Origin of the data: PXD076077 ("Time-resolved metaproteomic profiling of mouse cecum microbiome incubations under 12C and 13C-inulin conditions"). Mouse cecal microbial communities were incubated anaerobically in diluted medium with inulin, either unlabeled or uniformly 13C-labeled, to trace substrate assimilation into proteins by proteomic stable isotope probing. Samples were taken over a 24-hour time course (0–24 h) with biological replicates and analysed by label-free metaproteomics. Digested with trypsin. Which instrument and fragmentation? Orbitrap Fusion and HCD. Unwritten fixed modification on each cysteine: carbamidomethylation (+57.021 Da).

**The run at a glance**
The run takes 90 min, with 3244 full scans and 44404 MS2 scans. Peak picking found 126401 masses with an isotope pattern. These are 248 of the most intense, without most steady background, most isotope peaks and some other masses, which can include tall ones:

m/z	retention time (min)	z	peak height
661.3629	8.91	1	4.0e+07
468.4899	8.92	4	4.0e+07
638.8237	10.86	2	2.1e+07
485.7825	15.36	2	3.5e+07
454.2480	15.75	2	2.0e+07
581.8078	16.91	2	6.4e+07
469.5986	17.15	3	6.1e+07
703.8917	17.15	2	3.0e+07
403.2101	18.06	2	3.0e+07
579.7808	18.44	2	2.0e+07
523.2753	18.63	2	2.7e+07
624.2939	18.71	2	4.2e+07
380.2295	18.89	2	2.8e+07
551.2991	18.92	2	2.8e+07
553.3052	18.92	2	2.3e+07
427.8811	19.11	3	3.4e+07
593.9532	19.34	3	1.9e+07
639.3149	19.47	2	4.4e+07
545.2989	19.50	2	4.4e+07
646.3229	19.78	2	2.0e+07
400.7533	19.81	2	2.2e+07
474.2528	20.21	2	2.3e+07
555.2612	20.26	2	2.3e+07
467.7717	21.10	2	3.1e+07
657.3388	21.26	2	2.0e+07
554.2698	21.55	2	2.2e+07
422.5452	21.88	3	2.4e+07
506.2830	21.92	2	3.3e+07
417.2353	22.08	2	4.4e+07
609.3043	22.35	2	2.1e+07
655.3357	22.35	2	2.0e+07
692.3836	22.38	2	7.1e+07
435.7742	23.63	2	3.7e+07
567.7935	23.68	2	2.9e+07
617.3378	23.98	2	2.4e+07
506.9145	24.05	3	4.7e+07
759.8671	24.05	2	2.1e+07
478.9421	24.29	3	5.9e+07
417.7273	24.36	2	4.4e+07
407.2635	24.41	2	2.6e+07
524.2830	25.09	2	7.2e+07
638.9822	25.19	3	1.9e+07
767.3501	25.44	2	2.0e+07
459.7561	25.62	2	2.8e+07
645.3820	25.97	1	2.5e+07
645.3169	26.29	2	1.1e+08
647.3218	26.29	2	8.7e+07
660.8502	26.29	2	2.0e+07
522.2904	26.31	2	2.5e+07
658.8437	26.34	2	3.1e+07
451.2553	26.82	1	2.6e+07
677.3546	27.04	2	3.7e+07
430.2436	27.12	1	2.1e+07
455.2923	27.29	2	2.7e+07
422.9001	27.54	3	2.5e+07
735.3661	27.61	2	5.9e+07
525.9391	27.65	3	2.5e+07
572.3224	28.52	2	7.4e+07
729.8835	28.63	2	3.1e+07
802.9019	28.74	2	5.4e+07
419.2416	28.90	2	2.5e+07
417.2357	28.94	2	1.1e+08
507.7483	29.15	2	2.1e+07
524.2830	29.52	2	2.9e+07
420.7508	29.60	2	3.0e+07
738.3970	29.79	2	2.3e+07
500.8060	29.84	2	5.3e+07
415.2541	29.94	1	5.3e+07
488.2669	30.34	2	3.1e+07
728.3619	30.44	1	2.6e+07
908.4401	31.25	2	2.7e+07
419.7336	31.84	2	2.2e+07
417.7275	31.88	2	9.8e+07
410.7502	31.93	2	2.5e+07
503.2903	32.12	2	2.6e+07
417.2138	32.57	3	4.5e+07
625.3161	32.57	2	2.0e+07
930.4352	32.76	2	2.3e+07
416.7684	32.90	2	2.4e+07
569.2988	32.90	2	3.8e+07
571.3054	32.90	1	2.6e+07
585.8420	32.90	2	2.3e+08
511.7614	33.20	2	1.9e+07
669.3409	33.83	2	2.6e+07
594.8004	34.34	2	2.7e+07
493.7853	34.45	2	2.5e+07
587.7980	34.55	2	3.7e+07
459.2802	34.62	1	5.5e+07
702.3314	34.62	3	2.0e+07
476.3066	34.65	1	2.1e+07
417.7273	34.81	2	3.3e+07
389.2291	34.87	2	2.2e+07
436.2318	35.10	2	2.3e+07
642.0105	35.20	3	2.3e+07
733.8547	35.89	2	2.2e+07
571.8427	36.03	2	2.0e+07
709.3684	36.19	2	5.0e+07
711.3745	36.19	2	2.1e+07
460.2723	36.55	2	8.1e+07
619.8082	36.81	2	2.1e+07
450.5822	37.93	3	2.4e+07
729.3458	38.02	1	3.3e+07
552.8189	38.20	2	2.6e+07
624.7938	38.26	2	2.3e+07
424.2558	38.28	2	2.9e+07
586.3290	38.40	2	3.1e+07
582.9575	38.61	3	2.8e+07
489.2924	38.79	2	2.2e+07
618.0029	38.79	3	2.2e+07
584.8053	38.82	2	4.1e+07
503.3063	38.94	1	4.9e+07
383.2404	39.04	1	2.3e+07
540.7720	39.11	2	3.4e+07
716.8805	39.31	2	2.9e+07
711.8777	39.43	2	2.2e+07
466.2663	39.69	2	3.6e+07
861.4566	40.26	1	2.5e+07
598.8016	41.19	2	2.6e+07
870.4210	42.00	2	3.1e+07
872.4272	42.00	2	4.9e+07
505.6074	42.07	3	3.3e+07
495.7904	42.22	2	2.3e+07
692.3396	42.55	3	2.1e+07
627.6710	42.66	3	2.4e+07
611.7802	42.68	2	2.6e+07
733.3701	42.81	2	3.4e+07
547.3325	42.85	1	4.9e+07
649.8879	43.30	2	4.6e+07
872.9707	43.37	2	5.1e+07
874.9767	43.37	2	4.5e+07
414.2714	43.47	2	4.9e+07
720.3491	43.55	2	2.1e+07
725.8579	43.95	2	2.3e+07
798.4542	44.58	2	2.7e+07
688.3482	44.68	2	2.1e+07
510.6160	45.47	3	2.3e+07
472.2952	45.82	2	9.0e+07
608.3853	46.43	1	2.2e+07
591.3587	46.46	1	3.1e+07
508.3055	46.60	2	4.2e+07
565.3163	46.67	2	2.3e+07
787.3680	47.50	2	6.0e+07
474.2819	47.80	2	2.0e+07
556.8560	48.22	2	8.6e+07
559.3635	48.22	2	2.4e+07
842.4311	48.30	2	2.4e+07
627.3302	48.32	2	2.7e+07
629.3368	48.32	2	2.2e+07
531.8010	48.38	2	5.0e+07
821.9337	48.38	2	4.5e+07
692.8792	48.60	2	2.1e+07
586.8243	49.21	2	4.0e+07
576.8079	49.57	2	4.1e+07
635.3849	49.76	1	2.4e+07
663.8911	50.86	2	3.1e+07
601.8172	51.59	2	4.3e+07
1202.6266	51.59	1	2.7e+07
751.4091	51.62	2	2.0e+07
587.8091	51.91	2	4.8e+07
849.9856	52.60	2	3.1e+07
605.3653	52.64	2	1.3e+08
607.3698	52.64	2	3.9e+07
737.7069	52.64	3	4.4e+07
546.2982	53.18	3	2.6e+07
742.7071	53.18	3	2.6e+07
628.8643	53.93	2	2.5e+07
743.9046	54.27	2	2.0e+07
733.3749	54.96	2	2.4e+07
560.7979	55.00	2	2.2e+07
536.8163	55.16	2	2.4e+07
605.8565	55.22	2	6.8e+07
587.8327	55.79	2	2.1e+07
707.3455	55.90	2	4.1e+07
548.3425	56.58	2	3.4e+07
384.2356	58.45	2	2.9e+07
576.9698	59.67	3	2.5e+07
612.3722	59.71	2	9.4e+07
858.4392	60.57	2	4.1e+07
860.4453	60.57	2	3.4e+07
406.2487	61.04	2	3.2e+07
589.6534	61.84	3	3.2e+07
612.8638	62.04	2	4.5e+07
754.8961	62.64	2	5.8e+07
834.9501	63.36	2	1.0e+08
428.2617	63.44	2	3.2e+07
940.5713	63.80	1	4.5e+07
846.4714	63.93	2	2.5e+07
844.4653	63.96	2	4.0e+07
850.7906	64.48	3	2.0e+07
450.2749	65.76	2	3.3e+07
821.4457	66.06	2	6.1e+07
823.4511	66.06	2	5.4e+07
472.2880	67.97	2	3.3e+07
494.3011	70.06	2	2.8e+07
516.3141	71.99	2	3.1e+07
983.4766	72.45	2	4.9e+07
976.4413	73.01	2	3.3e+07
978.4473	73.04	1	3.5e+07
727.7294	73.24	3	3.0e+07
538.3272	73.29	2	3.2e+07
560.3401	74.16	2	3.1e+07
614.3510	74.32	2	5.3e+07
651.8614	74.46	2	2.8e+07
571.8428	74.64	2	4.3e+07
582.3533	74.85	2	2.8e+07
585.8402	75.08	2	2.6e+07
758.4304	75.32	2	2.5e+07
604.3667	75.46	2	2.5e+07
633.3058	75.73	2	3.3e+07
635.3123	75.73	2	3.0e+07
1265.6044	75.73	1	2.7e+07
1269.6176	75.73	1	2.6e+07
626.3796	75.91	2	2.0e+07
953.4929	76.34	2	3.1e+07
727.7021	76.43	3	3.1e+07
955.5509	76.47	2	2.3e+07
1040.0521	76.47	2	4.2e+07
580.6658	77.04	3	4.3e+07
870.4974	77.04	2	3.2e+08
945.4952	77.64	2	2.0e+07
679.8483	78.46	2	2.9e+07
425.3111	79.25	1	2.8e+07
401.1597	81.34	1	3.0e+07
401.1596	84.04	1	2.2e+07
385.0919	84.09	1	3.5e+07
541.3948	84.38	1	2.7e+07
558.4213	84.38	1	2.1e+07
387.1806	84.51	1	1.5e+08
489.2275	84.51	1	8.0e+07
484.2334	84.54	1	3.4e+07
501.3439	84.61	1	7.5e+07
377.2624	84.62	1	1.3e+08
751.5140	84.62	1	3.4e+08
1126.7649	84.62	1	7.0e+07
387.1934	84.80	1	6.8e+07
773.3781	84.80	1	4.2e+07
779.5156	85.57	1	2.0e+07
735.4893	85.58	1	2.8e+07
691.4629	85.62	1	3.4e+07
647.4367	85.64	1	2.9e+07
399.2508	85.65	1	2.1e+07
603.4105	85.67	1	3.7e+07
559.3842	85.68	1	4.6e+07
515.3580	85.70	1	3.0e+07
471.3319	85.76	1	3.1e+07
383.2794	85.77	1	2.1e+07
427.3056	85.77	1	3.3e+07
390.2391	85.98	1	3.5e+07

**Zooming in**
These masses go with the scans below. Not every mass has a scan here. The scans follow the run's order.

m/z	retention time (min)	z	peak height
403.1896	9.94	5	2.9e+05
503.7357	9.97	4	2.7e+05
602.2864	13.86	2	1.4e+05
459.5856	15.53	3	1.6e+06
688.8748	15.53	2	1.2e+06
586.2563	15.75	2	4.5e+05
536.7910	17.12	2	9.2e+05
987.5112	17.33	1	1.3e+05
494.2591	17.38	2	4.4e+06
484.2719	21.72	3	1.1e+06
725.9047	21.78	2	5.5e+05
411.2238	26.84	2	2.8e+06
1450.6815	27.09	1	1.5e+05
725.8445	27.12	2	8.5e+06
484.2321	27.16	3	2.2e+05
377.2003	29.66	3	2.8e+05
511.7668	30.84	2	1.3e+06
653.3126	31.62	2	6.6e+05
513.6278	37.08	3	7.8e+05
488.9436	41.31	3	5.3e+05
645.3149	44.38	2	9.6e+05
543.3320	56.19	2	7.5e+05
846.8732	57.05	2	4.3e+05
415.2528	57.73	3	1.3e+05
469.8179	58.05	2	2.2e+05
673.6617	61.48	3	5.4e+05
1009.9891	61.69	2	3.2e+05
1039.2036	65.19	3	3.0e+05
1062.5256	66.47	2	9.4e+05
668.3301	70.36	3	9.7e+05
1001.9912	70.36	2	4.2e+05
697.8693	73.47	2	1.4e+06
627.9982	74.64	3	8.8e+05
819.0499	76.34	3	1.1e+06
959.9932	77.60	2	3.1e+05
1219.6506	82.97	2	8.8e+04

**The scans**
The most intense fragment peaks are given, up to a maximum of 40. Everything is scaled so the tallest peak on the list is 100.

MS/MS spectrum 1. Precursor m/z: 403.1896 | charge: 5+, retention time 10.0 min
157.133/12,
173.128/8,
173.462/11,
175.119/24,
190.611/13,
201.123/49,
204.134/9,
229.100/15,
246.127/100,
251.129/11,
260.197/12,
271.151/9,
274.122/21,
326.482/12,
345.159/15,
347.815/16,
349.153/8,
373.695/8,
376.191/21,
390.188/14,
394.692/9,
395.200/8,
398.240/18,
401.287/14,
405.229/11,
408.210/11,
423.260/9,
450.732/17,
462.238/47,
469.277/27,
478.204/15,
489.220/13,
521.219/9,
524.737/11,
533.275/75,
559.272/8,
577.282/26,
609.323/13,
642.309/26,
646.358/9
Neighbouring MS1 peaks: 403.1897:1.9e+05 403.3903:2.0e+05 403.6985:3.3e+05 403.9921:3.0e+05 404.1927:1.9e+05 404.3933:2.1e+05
Matched peaks: 260.197 [y2 +IK], 423.260 [y3 +Y], 609.323 [y5 +AD], 373.695 [y6^2 +H], 450.732 [y8^2 +PG], 271.151 [b2 +NR], 408.210 [b3 +H], 642.309 [b5 +YA], 390.188 [b6^2 +H], 521.219 [b8^2 +M[+15.9949]D], 347.815 [b8^3]
Candidate: NRHYAHM[+15.9949]DAPGHADYIK (99%)

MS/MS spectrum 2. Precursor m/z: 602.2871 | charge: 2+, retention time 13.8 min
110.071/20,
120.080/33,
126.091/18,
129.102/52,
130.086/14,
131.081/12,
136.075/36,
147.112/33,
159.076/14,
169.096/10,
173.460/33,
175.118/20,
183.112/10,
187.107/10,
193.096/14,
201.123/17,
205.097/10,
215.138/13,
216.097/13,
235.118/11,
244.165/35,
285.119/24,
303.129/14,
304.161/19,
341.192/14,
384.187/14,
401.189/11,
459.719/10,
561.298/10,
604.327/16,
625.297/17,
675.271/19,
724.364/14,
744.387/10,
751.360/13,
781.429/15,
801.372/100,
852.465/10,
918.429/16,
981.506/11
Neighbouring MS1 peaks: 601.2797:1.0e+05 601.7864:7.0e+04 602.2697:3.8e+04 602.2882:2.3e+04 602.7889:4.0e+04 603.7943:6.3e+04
Matched peaks: 175.118 [y1 +R], 625.297 [y5], 724.364 [y6 +V], 205.097 [b2 +FG], 561.298 [y5-64], 120.080 [Imm-F]
Candidate: FGSGEVTM[+15.9949]TTR via the M+2 peak (65%)

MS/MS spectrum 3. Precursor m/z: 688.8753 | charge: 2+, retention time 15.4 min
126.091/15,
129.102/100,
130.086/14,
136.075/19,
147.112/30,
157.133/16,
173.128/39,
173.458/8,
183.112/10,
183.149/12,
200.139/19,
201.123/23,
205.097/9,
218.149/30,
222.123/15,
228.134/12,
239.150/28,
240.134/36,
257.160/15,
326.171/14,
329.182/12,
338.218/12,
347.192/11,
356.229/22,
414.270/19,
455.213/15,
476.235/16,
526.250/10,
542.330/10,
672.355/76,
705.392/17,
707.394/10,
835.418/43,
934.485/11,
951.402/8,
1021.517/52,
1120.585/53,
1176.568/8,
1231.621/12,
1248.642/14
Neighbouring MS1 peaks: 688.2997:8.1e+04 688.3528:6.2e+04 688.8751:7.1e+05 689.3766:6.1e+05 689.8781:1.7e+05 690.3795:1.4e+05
Matched peaks: 147.112 [y1 +K], 218.149 [y2 +A], 347.192 [y3 +E], 476.235 [y4 +E], 672.355 [y6 +PV], 835.418 [y7 +Y], 934.485 [y8 +V], 1021.517 [y9 +S], 1120.585 [y10 +V], 1248.642 [y11 +Q], 257.160 [b2 +KQ], 356.229 [b3 +V], 542.330 [b5 +SV], 705.392 [b6 +Y], 129.102 [y1-18], 130.086 [y1-17], 200.139 [y2-18], 201.123 [y2-17], 329.182 [y3-18], 1231.621 [y11-17], 239.150 [b2-18], 240.134 [b2-17], 338.218 [b3-18], 228.134 [int(QV)], 326.171 [int(PVE)], 455.213 [int(PVEE)], 526.250 [int(PVEEA)], 136.075 [Imm-Y]
Candidate: KQVSVYPVEEAK (99%)

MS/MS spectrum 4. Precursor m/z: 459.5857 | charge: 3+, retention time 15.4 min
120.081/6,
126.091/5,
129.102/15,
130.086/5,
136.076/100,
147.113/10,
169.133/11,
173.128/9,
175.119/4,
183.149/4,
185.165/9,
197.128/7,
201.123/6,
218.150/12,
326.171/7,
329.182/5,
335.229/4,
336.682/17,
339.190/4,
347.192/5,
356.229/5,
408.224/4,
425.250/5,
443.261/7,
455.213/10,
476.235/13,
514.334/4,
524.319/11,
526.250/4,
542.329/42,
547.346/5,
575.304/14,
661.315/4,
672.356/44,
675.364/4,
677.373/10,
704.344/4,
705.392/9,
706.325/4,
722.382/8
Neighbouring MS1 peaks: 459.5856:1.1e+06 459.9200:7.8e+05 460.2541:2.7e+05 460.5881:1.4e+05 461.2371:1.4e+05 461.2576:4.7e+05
The same neutral mass as scan 3, at another charge and at about the same time. The peaks in common include scan 3's b3, b5, b6, y1, y2, y3, y4 and y6.
Matched peaks: 147.113 [y1 +K], 218.150 [y2 +A], 347.192 [y3 +E], 476.235 [y4 +E], 575.304 [y5 +V], 672.356 [y6 +P], 336.682 [y6^2], 356.229 [b3 +KQV], 443.261 [b4 +S], 542.329 [b5 +V], 705.392 [b6 +Y], 129.102 [y1-18], 130.086 [y1-17], 201.123 [y2-17], 329.182 [y3-18], 120.081 [b2-18^2], 425.250 [b4-18], 524.319 [b5-18], 514.334 [a5], 169.133 [int(PV-28)], 197.128 [int(PV)], 326.171 [int(PVE)], 455.213 [int(PVEE)], 526.250 [int(PVEEA)], 136.076 [Imm-Y]
Candidate: KQVSVYPVEEAK (99%)

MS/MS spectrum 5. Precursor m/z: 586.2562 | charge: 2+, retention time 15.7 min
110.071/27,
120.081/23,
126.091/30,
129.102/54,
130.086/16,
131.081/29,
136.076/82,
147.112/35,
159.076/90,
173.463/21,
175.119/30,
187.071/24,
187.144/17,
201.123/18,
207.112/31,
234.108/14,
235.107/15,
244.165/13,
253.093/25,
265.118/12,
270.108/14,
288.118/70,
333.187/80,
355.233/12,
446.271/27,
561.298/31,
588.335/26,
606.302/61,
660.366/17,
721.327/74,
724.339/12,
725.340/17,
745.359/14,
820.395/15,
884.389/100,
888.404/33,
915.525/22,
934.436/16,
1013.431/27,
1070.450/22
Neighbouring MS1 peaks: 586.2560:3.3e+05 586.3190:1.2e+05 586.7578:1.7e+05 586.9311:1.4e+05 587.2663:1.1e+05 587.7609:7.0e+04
Matched peaks: 175.119 [y1 +R], 333.187 [y3 +GT], 446.271 [y4 +I], 606.302 [y5 +C], 721.327 [y6 +D], 884.389 [y7 +Y], 1013.431 [y8 +E], 1070.450 [y9 +G], 159.076 [b2 +TG], 288.118 [b3 +E], 270.108 [b3-18], 131.081 [a2], 187.071 [int(GE)], 136.076 [Imm-Y]
Candidate: TGEYDCIGTR (99%)

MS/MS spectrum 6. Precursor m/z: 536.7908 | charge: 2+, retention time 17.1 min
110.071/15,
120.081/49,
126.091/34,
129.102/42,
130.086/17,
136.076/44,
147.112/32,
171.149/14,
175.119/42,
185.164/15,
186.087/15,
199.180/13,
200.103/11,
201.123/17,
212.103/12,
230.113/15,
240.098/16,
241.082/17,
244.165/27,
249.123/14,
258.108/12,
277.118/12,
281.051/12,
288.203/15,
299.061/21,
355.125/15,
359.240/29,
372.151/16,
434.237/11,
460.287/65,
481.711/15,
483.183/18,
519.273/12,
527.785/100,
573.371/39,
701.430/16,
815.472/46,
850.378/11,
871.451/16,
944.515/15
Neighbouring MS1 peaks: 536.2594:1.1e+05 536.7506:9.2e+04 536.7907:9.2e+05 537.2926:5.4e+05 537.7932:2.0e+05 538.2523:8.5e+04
Matched peaks: 175.119 [y1 +R], 288.203 [y2 +I], 359.240 [y3 +A], 460.287 [y4 +T], 573.371 [y5 +I], 701.430 [y6 +Q], 815.472 [y7 +N], 944.515 [y8 +E], 258.108 [b2 +QE], 372.151 [b3 +N], 240.098 [b2-18], 241.082 [b2-17], 355.125 [b3-17], 483.183 [b4-17], 230.113 [a2], 527.785 [precursor-18^2]
Candidate: QENQITAIR (99%)

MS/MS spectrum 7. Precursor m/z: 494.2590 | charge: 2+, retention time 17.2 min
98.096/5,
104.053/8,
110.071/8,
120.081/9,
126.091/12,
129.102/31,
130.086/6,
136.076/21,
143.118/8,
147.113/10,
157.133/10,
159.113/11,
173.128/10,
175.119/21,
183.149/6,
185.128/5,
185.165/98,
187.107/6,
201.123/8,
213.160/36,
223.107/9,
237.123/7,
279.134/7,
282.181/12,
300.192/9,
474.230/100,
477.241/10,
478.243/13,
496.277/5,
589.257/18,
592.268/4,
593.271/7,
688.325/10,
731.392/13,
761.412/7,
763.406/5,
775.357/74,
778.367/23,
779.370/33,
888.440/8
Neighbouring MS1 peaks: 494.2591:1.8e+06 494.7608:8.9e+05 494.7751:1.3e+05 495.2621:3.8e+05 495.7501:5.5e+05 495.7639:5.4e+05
Matched peaks: 175.119 [y1 +R], 474.230 [y4 +PSD], 589.257 [y5 +D], 688.325 [y6 +V], 775.357 [y7 +S], 888.440 [y8 +L], 213.160 [b2 +VL], 300.192 [b3 +S], 282.181 [b3-18], 496.277 [b5-18], 185.165 [a2], 159.113 [int(SV-28)], 173.128 [int(LS-28)], 187.107 [int(SV)], 201.123 [int(LS)]
Candidate: VLSVDPSDR (99%)

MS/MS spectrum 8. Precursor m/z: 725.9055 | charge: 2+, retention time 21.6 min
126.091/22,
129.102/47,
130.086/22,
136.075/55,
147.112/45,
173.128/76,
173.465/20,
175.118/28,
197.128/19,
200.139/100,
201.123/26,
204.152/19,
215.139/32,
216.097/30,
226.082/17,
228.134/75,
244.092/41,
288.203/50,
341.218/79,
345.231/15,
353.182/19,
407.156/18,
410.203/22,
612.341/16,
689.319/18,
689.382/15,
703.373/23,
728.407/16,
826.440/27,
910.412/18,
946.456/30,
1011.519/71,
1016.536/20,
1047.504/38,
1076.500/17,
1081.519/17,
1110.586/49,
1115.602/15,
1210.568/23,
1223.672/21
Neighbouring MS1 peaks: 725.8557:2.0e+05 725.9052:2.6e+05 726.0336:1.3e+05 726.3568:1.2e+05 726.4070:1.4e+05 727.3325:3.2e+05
Matched peaks: 147.112 [y1 +K], 689.382 [y6], 826.440 [y7 +H], 1011.519 [y9 +GQ], 1110.586 [y10 +V], 1223.672 [y11 +L], 612.341 [y11^2], 228.134 [b2 +NL], 341.218 [b3 +L], 129.102 [y1-18], 130.086 [y1-17], 200.139 [a2]
Candidate: NLLVGQHTAEQIK (99%)

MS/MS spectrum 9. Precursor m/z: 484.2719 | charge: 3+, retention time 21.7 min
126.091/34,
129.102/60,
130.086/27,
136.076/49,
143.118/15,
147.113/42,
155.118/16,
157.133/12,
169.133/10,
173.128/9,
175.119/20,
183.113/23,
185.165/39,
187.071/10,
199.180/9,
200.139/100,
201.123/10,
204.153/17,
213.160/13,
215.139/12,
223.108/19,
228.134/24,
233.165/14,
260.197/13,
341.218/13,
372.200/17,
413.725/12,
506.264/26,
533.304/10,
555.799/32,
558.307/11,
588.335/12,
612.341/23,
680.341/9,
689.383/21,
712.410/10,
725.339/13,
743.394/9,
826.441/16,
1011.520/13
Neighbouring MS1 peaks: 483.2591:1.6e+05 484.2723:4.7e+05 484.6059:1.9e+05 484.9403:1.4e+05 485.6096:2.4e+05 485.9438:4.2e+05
Same neutral mass as scan 8, at another charge and at about the same time. Shared peaks include scan 8's b2, b3, y1, y6, y7, y9 and y11^2.
Matched peaks: 147.113 [y1 +K], 260.197 [y2 +I], 588.335 [y5 +AEQ], 689.383 [y6 +T], 826.441 [y7 +H], 413.725 [y7^2], 1011.520 [y9 +GQ], 506.264 [y9^2], 555.799 [y10^2 +V], 612.341 [y11^2 +L], 228.134 [b2 +NL], 341.218 [b3 +L], 129.102 [y1-18], 130.086 [y1-17], 200.139 [a2], 185.165 [int(LV-28)], 213.160 [int(LV)]
Candidate: NLLVGQHTAEQIK (99%)

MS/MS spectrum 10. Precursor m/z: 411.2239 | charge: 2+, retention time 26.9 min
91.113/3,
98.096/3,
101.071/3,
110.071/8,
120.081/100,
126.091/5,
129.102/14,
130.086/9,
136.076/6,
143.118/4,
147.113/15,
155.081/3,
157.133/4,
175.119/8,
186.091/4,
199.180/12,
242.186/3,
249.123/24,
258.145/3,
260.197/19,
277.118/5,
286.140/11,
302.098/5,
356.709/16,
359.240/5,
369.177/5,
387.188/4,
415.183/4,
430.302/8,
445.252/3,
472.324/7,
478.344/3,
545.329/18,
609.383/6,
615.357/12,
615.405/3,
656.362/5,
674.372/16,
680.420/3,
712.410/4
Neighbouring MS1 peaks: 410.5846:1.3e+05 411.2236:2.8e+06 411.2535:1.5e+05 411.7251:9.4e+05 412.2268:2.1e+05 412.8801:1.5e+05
Matched peaks: 147.113 [y1 +K], 260.197 [y2 +L], 430.302 [y4 +GI], 545.329 [y5 +D], 674.372 [y6 +E], 277.118 [b2 +FE], 129.102 [y1-18], 130.086 [y1-17], 242.186 [y2-18], 656.362 [y6-18], 249.123 [a2], 286.140 [int(DGI)], 302.098 [int(EDG)], 415.183 [int(EDGI)], 120.081 [Imm-F]
Candidate: FEDGILK (45%); alternatively FEDGLLK (45%)

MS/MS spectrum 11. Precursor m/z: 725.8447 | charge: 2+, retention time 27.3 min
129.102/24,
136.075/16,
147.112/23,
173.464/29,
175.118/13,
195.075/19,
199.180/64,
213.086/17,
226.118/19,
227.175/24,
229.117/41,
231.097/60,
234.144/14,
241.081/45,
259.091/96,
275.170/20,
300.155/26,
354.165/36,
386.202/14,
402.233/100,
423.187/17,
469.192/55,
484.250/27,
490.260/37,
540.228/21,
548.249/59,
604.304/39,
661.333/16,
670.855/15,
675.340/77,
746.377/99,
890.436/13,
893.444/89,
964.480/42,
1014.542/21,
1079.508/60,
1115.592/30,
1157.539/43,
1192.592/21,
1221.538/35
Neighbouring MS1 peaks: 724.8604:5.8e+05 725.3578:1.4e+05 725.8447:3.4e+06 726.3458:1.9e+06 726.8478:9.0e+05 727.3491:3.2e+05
Matched peaks: 147.112 [y1 +K], 275.170 [y2 +Q], 490.260 [y4 +SQ], 604.304 [y5 +N], 675.340 [y6 +A], 746.377 [y7 +A], 893.444 [y8 +F], 964.480 [y9 +A], 1079.508 [y10 +D], 1192.592 [y11 +L], 259.091 [b2 +EE], 129.102 [y1-18], 386.202 [y3-17], 241.081 [b2-18], 354.165 [b3-18], 469.192 [b4-18], 540.228 [b5-18], 231.097 [a2], 229.117 [int(LD)], 300.155 [int(LDA)]
Candidate: EELDAFAANSQQK (99%)

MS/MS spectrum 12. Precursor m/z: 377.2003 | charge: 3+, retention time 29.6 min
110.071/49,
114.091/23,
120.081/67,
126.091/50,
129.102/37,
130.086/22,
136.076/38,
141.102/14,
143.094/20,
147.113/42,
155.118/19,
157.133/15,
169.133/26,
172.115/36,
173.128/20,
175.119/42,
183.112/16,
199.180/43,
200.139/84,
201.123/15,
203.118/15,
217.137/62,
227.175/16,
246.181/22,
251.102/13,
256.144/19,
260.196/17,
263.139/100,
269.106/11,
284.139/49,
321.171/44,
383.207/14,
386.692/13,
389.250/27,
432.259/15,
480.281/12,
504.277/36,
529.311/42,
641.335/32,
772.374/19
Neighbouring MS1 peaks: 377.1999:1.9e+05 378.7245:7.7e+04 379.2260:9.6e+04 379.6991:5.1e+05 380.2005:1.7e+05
Matched peaks: 175.119 [y1 +R], 389.250 [y3 +IT], 504.277 [y4 +D], 641.335 [y5 +H], 321.171 [y5^2], 772.374 [y6 +M], 386.692 [y6^2], 217.137 [a2], 110.071 [Imm-H]
Candidate: MILMHDITR (99%)

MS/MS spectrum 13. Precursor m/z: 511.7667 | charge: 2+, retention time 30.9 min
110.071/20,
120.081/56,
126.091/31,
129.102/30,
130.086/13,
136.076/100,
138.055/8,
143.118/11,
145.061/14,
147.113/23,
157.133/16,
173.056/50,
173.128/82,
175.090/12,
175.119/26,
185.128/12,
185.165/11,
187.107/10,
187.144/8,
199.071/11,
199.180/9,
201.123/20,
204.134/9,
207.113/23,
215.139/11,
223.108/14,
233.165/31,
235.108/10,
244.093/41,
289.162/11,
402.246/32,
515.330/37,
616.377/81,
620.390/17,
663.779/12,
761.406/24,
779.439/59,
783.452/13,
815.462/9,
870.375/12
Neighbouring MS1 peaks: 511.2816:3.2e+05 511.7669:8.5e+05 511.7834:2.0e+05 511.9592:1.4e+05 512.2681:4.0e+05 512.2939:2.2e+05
Matched peaks: 175.119 [y1 +R], 289.162 [y2 +N], 402.246 [y3 +L], 515.330 [y4 +I], 616.377 [y5 +T], 779.439 [y6 +Y], 173.056 [b2 +DG], 244.093 [b3 +A], 145.061 [a2], 187.144 [int(TI-28)], 207.113 [int(AY-28)], 215.139 [int(TI)], 235.108 [int(AY)], 136.076 [Imm-Y]
Candidate: DGAYTILNR (99%)

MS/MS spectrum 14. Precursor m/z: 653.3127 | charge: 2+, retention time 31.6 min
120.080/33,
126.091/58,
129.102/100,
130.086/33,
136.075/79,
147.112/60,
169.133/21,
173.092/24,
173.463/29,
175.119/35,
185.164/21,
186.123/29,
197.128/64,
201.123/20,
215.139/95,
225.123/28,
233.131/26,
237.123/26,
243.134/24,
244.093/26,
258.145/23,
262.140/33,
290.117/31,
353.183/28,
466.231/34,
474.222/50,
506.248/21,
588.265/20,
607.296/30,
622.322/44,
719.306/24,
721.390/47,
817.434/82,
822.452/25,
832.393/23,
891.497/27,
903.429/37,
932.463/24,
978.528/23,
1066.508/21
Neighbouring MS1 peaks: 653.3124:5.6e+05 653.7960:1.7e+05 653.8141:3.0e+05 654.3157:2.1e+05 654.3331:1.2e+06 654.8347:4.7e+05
Matched peaks: 147.112 [y1 +K], 262.140 [y2 +D], 474.222 [y4 +PD], 588.265 [y5 +N], 719.306 [y6 +M], 903.429 [y8 +AI], 290.117 [b3 +AAM[+15.9949]], 129.102 [y1-18], 130.086 [y1-17]
Candidate: AAM[+15.9949]LAIMNPDDK (99%)

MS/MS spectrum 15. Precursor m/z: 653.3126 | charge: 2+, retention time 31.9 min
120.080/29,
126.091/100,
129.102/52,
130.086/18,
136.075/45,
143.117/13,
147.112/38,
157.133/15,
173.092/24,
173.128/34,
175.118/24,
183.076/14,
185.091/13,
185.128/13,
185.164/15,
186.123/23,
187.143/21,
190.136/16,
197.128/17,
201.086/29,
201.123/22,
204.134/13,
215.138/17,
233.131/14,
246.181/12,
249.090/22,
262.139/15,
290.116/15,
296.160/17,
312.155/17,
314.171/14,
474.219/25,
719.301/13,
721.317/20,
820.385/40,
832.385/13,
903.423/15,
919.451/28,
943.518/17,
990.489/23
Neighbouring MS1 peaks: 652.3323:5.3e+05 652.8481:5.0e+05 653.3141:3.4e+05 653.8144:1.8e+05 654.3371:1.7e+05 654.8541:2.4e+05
Same precursor as scan 14 and at about the same time. The peaks in common include scan 14's b3, y1, y2, y4, y6 and y8.
Matched peaks: 147.112 [y1 +K], 262.139 [y2 +D], 474.219 [y4 +PD], 719.301 [y6 +MN], 832.385 [y7 +I], 903.423 [y8 +A], 290.116 [b3 +AAM[+15.9949]], 129.102 [y1-18], 130.086 [y1-17]
Candidate: AAM[+15.9949]LAIMNPDDK (99%)

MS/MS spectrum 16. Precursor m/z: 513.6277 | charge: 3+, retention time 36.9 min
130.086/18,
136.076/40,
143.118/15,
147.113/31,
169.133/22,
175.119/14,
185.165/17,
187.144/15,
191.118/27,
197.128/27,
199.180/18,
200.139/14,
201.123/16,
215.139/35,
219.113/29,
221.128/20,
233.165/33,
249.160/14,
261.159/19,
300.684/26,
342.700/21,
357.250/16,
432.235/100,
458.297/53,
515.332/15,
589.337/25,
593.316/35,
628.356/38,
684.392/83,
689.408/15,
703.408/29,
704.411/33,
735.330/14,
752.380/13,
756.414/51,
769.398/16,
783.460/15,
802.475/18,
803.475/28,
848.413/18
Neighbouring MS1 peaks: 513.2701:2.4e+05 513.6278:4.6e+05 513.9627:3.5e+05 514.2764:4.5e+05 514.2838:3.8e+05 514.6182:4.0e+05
Matched peaks: 147.113 [y1 +K], 458.297 [y4 +PTI], 684.392 [y6 +PE], 342.700 [y6^2], 783.460 [y7 +V], 432.235 [b3 +RFQ], 628.356 [b5 +PV], 756.414 [b6 +Q], 130.086 [y1-17]
Candidate: RFQPVQVPEPTIK (99%)

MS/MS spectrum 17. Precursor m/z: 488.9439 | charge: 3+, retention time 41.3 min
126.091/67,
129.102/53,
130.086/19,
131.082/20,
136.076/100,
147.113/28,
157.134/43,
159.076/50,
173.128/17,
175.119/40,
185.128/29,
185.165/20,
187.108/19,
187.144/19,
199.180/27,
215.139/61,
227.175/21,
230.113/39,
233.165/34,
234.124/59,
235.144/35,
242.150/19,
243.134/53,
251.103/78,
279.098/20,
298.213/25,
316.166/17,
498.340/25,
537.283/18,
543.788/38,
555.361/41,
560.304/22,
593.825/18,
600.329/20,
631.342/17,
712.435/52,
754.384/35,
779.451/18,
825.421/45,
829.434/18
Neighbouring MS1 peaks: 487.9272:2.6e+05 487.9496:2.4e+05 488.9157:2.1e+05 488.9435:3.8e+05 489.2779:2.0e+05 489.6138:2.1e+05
Matched peaks: 147.113 [y1 +K], 754.384 [y7], 825.421 [y8 +A], 159.076 [b2 +TG], 230.113 [b3 +A], 129.102 [y1-18], 130.086 [y1-17], 131.082 [a2]
Candidate: TGALLAIAGIDHNAK (90%)

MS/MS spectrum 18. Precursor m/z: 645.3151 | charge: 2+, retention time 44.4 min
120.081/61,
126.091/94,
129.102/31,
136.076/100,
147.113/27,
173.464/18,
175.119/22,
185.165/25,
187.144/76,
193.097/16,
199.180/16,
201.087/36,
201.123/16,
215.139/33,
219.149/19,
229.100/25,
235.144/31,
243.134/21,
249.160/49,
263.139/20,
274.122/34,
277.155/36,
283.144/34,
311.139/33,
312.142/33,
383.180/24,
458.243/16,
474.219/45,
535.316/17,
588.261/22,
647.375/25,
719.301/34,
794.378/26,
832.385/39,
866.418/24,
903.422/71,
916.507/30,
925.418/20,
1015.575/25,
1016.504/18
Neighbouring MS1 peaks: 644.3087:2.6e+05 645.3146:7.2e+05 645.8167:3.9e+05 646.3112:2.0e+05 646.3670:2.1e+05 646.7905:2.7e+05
Compared with scan 15, the neutral mass is about 15.99 Da lighter. Shared peaks include that scan's y1, y4, y6, y7 and y8. Moved by the same mass: that scan's b3 to 274.122.
Matched peaks: 147.113 [y1 +K], 474.219 [y4 +PDD], 588.261 [y5 +N], 719.301 [y6 +M], 832.385 [y7 +I], 903.422 [y8 +A], 1016.504 [y9 +L], 274.122 [b3 +AAM], 458.243 [b5 +LA], 129.102 [y1-18]
Candidate: AAMLAIMNPDDK (99%)

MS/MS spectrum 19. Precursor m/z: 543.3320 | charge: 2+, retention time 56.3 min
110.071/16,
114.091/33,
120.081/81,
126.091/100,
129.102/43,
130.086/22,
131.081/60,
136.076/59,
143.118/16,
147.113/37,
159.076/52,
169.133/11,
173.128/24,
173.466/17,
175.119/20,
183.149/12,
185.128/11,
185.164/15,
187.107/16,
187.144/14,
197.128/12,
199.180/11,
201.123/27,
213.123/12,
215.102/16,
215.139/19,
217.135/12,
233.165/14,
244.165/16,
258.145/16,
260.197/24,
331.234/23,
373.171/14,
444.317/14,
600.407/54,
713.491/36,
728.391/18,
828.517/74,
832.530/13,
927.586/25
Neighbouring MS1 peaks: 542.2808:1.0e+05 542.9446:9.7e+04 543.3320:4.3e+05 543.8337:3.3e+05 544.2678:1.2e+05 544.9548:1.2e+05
Matched peaks: 147.113 [y1 +K], 260.197 [y2 +L], 331.234 [y3 +A], 444.317 [y4 +L], 600.407 [y6 +GV], 713.491 [y7 +L], 828.517 [y8 +D], 927.586 [y9 +V], 159.076 [b2 +SA], 258.145 [b3 +V], 373.171 [b4 +D], 129.102 [y1-18], 130.086 [y1-17], 131.081 [a2], 185.128 [int(LA)], 187.107 [int(VD-28)], 215.102 [int(VD)]
Candidate: SAVDLGVLALK (99%)

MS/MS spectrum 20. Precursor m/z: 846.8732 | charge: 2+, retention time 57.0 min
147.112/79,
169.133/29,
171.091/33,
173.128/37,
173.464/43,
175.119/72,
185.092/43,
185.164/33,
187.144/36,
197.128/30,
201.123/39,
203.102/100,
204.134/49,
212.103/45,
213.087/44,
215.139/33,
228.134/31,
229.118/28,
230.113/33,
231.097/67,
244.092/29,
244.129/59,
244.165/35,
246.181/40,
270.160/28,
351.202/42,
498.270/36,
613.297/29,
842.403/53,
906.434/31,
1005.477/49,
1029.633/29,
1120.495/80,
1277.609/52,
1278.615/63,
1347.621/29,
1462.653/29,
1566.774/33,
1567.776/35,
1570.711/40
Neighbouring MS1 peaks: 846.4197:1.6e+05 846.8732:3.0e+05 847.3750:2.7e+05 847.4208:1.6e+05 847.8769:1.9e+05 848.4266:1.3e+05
Matched peaks: 147.112 [y1 +K], 204.134 [y2 +G], 351.202 [y3 +F], 498.270 [y4 +F], 613.297 [y5 +D], 1462.653 [y13], 231.097 [b2 +TE], 213.087 [b2-18], 203.102 [a2]
Candidate: TESGEVDYAQDFFGK (90%)

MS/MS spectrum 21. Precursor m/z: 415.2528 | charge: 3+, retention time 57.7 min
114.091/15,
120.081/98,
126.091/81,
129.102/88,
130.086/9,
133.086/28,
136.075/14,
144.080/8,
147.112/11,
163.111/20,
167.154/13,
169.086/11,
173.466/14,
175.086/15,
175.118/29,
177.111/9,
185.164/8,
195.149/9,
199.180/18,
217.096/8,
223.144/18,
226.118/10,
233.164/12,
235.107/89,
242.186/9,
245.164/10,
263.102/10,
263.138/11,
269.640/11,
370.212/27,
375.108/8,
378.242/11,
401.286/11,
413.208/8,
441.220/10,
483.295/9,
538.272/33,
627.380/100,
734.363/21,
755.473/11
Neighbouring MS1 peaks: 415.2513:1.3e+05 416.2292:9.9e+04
Matched peaks: 175.118 [y1 +R], 401.286 [y3 +LL], 627.380 [y5 +PE], 755.473 [y6 +K], 378.242 [y6^2], 263.102 [b2 +DF], 235.107 [a2], 120.081 [Imm-F]
Candidate: DFLLKPELLR (70%)

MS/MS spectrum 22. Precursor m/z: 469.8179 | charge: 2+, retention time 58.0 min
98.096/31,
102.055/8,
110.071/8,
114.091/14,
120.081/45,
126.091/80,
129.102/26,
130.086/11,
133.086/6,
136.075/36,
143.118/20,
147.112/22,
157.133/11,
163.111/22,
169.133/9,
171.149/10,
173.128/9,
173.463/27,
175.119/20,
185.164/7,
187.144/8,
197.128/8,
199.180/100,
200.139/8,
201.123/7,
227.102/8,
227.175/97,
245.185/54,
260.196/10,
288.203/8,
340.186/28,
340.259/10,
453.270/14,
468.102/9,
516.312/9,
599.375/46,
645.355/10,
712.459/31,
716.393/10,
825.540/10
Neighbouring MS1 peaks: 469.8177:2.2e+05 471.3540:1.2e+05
Matched peaks: 147.112 [y1 +K], 260.196 [y2 +I], 599.375 [y5 +PEL], 712.459 [y6 +I], 825.540 [y7 +L], 227.175 [b2 +IL], 340.259 [b3 +I], 129.102 [y1-18], 130.086 [y1-17], 199.180 [a2], 340.186 [int(IPE)], 453.270 [int(LIPE)], 102.055 [Imm-E]
Candidate: ILIPELIK (50%); alternatively ILIPELLK (50%)

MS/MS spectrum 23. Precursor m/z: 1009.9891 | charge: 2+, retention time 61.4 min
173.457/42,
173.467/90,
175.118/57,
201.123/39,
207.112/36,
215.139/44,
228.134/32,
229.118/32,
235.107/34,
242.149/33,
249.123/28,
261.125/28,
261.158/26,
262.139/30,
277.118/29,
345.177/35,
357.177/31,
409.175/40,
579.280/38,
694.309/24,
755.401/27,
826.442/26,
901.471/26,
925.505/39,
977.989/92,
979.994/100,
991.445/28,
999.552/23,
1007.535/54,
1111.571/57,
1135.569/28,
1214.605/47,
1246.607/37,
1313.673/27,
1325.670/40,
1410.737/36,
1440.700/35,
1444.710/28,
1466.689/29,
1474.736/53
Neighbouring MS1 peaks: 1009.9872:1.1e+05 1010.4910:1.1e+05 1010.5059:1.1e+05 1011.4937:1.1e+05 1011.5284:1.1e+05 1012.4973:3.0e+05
Matched peaks: 262.139 [y2 +DK], 409.175 [y3 +M[+15.9949]], 579.280 [y5 +GI], 694.309 [y6 +D], 755.401 [b6], 826.442 [b7 +A], 925.505 [b8 +V], 1111.571 [b10 +AD], 1325.670 [b12 +VD], 1440.700 [b13 +D], 345.177 [y3-64], 977.989 [precursor-64^2], 242.149 [int(AVA)], 357.177 [int(NEL)]
Candidate: RNELIEAVADVDDGIM[+15.9949]DK (90%)

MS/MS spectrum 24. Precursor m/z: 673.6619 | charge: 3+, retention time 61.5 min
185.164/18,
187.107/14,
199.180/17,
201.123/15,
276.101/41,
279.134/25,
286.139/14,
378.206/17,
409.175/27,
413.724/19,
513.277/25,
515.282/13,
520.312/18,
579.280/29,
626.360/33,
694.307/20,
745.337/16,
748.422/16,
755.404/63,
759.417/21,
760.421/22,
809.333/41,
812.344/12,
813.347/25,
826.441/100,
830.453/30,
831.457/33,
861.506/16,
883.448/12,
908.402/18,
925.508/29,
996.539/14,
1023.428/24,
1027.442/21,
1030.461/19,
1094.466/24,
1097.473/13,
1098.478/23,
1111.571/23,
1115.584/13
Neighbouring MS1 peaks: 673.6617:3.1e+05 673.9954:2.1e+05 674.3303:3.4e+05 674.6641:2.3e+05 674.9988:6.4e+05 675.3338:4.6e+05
Same neutral mass as scan 23, at another charge and at about the same time. Shared peaks include scan 23's b6, b7, b8, b10, y3, y5 and y6.
Matched peaks: 409.175 [y3 +M[+15.9949]DK], 579.280 [y5 +GI], 694.307 [y6 +D], 809.333 [y7 +D], 908.402 [y8 +V], 1023.428 [y9 +D], 1094.466 [y10 +A], 513.277 [b4], 626.360 [b5 +I], 755.404 [b6 +E], 378.206 [b6^2], 826.441 [b7 +A], 413.724 [b7^2], 925.508 [b8 +V], 996.539 [b9 +A], 1111.571 [b10 +D], 515.282 [y5-64], 1030.461 [y10-64], 745.337 [y14-17^2], 286.139 [int(VAD)]
Candidate: RNELIEAVADVDDGIM[+15.9949]DK (99%)

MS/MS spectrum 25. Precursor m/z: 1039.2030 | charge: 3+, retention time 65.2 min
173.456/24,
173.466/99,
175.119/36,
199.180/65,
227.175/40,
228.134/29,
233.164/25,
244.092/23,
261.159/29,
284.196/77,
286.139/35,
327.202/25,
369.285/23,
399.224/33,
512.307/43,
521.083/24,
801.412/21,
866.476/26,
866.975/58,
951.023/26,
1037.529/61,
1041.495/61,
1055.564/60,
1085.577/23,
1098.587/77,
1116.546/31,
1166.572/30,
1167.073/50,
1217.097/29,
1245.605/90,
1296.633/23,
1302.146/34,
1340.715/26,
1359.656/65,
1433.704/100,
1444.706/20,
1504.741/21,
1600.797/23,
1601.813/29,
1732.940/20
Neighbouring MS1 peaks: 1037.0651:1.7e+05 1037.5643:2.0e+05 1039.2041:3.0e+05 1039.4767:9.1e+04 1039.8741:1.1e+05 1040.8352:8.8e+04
Matched peaks: 175.119 [y1 +R], 801.412 [y8], 1098.587 [y11 +PTV], 1340.715 [y14 +GGK], 1600.797 [y16 +ME], 1166.572 [y23^2], 1217.097 [y24^2 +T], 1302.146 [y26^2 +LG], 1359.656 [y27^2 +D], 1444.706 [y29^2 +GI], 227.175 [b2 +II], 284.196 [b3 +G], 512.307 [b5 +ID], 1085.577 [b11], 1245.605 [b12 +C], 199.180 [a2], 244.092 [int(EGG)], 286.139 [int(GID)], 327.202 [int(KPT)], 399.224 [int(IGID)], 1167.073 [y23^2 iso1], 1601.813 [y16 iso1]
Candidate: IIGIDLGTTNSCVAVMEGGKPTVIANAEGAR via the M+1 peak (90%)

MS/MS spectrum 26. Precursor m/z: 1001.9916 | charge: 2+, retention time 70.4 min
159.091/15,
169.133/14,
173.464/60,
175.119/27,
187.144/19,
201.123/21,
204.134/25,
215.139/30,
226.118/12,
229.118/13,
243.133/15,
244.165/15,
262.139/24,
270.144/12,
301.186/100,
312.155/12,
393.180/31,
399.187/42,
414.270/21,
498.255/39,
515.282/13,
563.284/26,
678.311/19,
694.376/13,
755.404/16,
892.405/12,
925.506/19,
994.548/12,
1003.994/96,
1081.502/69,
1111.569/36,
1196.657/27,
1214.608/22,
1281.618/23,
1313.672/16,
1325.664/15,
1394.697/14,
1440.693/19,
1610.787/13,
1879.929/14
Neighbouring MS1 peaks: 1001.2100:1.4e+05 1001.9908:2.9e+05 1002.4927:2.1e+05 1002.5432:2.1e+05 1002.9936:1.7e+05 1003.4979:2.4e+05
Compared with scan 23, the neutral mass is about 16.00 Da lighter. Shared peaks include scan 23's b6, b8, b10, b12, b13 and y2. Shifted by that mass: that scan's y3 to 393.180, y5 to 563.284, y6 to 678.311.
Matched peaks: 262.139 [y2 +DK], 393.180 [y3 +M], 563.284 [y5 +GI], 678.311 [y6 +D], 892.405 [y8 +VD], 755.404 [b6], 925.506 [b8 +AV], 1111.569 [b10 +AD], 1325.664 [b12 +VD], 1440.693 [b13 +D], 1610.787 [b15 +GI]
Candidate: RNELIEAVADVDDGIMDK (90%)

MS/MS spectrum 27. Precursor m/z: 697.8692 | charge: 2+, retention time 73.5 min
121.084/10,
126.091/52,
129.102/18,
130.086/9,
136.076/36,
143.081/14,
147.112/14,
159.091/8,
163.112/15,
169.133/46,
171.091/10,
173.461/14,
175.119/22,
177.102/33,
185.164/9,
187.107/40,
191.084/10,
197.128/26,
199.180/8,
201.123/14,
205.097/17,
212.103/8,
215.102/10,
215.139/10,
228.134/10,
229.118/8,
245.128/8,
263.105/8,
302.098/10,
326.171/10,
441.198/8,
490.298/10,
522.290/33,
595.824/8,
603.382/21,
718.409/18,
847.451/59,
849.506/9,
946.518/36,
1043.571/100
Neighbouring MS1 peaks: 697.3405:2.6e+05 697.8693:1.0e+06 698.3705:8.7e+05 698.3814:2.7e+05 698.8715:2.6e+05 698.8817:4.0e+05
Matched peaks: 175.119 [y1 +R], 490.298 [y4 +TTL], 603.382 [y5 +L], 718.409 [y6 +D], 847.451 [y7 +E], 946.518 [y8 +V], 1043.571 [y9 +P], 522.290 [y9^2], 595.824 [y10^2 +F], 205.097 [b2 +GF], 177.102 [a2], 169.133 [int(PV-28)], 197.128 [int(PV)], 201.123 [int(VE-28)], 215.139 [int(LT)], 229.118 [int(VE)], 245.128 [int(FP)], 326.171 [int(PVE)], 441.198 [int(PVED)]
Candidate: GFFPVEDLTTLR (99%)

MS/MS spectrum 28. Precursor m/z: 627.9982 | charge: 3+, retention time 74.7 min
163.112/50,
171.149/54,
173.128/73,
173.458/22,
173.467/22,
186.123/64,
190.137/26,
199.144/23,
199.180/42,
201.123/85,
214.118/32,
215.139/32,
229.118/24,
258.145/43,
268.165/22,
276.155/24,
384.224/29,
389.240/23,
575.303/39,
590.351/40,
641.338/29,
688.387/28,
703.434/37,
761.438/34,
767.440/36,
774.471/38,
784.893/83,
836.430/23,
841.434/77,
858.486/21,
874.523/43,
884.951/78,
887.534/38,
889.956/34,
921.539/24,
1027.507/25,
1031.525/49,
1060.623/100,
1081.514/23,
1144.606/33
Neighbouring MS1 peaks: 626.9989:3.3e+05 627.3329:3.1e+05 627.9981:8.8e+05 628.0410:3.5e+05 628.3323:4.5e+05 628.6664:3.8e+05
Matched peaks: 276.155 [y2 +EK], 389.240 [y3 +L], 575.303 [y5 +AD], 688.387 [y6 +I], 1031.525 [y9 +DDI], 1144.606 [y10 +I], 641.338 [y11^2 +H], 784.893 [y14^2 +GTE], 841.434 [y15^2 +I], 884.951 [y16^2 +S], 201.123 [b2 +LS], 1081.514 [b10], 258.145 [y2-18], 173.128 [a2], 229.118 [int(ID)]
Candidate: LSIGTEHIDDIIADLEK (99%)

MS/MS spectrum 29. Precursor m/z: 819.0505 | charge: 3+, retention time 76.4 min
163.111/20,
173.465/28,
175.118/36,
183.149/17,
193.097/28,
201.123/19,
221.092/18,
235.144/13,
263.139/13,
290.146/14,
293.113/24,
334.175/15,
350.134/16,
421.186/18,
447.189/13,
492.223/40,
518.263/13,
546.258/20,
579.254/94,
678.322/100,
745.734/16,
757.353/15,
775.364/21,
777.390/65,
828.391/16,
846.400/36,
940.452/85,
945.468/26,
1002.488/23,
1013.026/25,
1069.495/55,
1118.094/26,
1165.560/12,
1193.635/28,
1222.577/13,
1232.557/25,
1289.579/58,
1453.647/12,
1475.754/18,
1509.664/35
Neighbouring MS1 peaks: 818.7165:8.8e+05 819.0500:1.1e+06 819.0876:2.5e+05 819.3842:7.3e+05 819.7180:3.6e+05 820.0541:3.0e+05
Matched peaks: no assignments
Candidate: no confident match

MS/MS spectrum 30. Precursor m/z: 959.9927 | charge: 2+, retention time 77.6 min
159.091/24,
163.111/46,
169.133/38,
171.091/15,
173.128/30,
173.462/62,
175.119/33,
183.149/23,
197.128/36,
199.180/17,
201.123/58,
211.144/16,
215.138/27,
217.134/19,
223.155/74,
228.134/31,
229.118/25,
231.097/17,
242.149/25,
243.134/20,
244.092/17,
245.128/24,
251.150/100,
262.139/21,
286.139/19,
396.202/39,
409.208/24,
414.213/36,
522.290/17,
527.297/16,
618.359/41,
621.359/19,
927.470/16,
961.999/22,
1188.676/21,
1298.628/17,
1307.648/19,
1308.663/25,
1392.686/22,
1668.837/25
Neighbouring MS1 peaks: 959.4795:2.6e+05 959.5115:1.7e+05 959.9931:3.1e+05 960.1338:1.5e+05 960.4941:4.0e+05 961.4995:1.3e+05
Matched peaks: 262.139 [y2 +DK], 409.208 [y3 +F], 522.290 [y4 +L], 621.359 [y5 +V], 1392.686 [y12], 1668.837 [y14 +YL], 251.150 [b2 +HL], 414.213 [b3 +Y], 527.297 [b4 +L], 1298.628 [b11], 396.202 [b3-18], 223.155 [a2], 286.139 [int(LN[+0.9840]G)]
Candidate: HLYLN[+0.9840]GEILEDVLFDK (65%)

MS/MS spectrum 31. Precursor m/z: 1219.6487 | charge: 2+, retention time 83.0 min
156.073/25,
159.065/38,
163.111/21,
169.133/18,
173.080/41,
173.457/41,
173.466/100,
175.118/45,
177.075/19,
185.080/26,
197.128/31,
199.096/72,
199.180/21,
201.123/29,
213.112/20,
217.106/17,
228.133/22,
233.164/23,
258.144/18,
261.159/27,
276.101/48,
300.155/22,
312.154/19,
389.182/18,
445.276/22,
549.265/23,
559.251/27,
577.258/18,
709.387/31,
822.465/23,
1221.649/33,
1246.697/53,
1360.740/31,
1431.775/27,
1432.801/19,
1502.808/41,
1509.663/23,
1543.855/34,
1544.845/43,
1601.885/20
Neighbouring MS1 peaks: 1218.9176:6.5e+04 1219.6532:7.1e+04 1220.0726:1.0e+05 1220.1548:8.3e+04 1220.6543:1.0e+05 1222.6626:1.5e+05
Matched peaks: 445.276 [y4], 709.387 [y6 +TY], 822.465 [y7 +L], 1246.697 [y11], 1360.740 [y12 +N], 1431.775 [y13 +A], 1502.808 [y14 +A], 1601.885 [y15 +V], 577.258 [b6], 258.144 [y2-17], 559.251 [b6-18], 549.265 [a6], 312.154 [int(PVD)]
Candidate: SGFDGIFLVAANPVDILTYAVQK (90%)

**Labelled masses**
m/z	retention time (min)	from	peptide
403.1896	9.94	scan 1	NRHYAHM[+15.9949]DAPGHADYIK
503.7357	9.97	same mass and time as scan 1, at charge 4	NRHYAHM[+15.9949]DAPGHADYIK
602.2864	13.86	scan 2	FGSGEVTM[+15.9949]TTR via the M+2 peak (uncertain)
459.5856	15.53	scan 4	KQVSVYPVEEAK
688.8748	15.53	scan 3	KQVSVYPVEEAK
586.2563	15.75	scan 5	TGEYDCIGTR
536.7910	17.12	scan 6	QENQITAIR
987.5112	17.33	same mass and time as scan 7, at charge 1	VLSVDPSDR
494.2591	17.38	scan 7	VLSVDPSDR
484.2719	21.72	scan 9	NLLVGQHTAEQIK
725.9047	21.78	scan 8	NLLVGQHTAEQIK
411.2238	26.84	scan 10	FEDGILK (I or L uncertain)
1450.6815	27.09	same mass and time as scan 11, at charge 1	EELDAFAANSQQK
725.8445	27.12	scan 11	EELDAFAANSQQK
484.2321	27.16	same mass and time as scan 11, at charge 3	EELDAFAANSQQK
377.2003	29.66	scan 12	MILMHDITR
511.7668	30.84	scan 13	DGAYTILNR
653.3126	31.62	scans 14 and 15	AAM[+15.9949]LAIMNPDDK
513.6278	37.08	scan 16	RFQPVQVPEPTIK
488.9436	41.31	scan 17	TGALLAIAGIDHNAK
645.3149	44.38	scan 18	AAMLAIMNPDDK
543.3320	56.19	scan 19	SAVDLGVLALK
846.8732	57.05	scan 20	TESGEVDYAQDFFGK
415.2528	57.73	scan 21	DFLLKPELLR (uncertain)
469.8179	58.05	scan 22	ILIPELIK (I or L uncertain)
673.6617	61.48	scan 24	RNELIEAVADVDDGIM[+15.9949]DK
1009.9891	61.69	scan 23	RNELIEAVADVDDGIM[+15.9949]DK
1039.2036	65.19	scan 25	IIGIDLGTTNSCVAVMEGGKPTVIANAEGAR via the M+1 peak
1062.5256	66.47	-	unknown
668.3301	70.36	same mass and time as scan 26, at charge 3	RNELIEAVADVDDGIMDK
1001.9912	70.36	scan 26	RNELIEAVADVDDGIMDK
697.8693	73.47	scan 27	GFFPVEDLTTLR
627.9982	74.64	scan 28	LSIGTEHIDDIIADLEK
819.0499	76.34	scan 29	unknown
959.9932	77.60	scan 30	HLYLN[+0.9840]GEILEDVLFDK (uncertain)
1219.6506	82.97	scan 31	SGFDGIFLVAANPVDILTYAVQK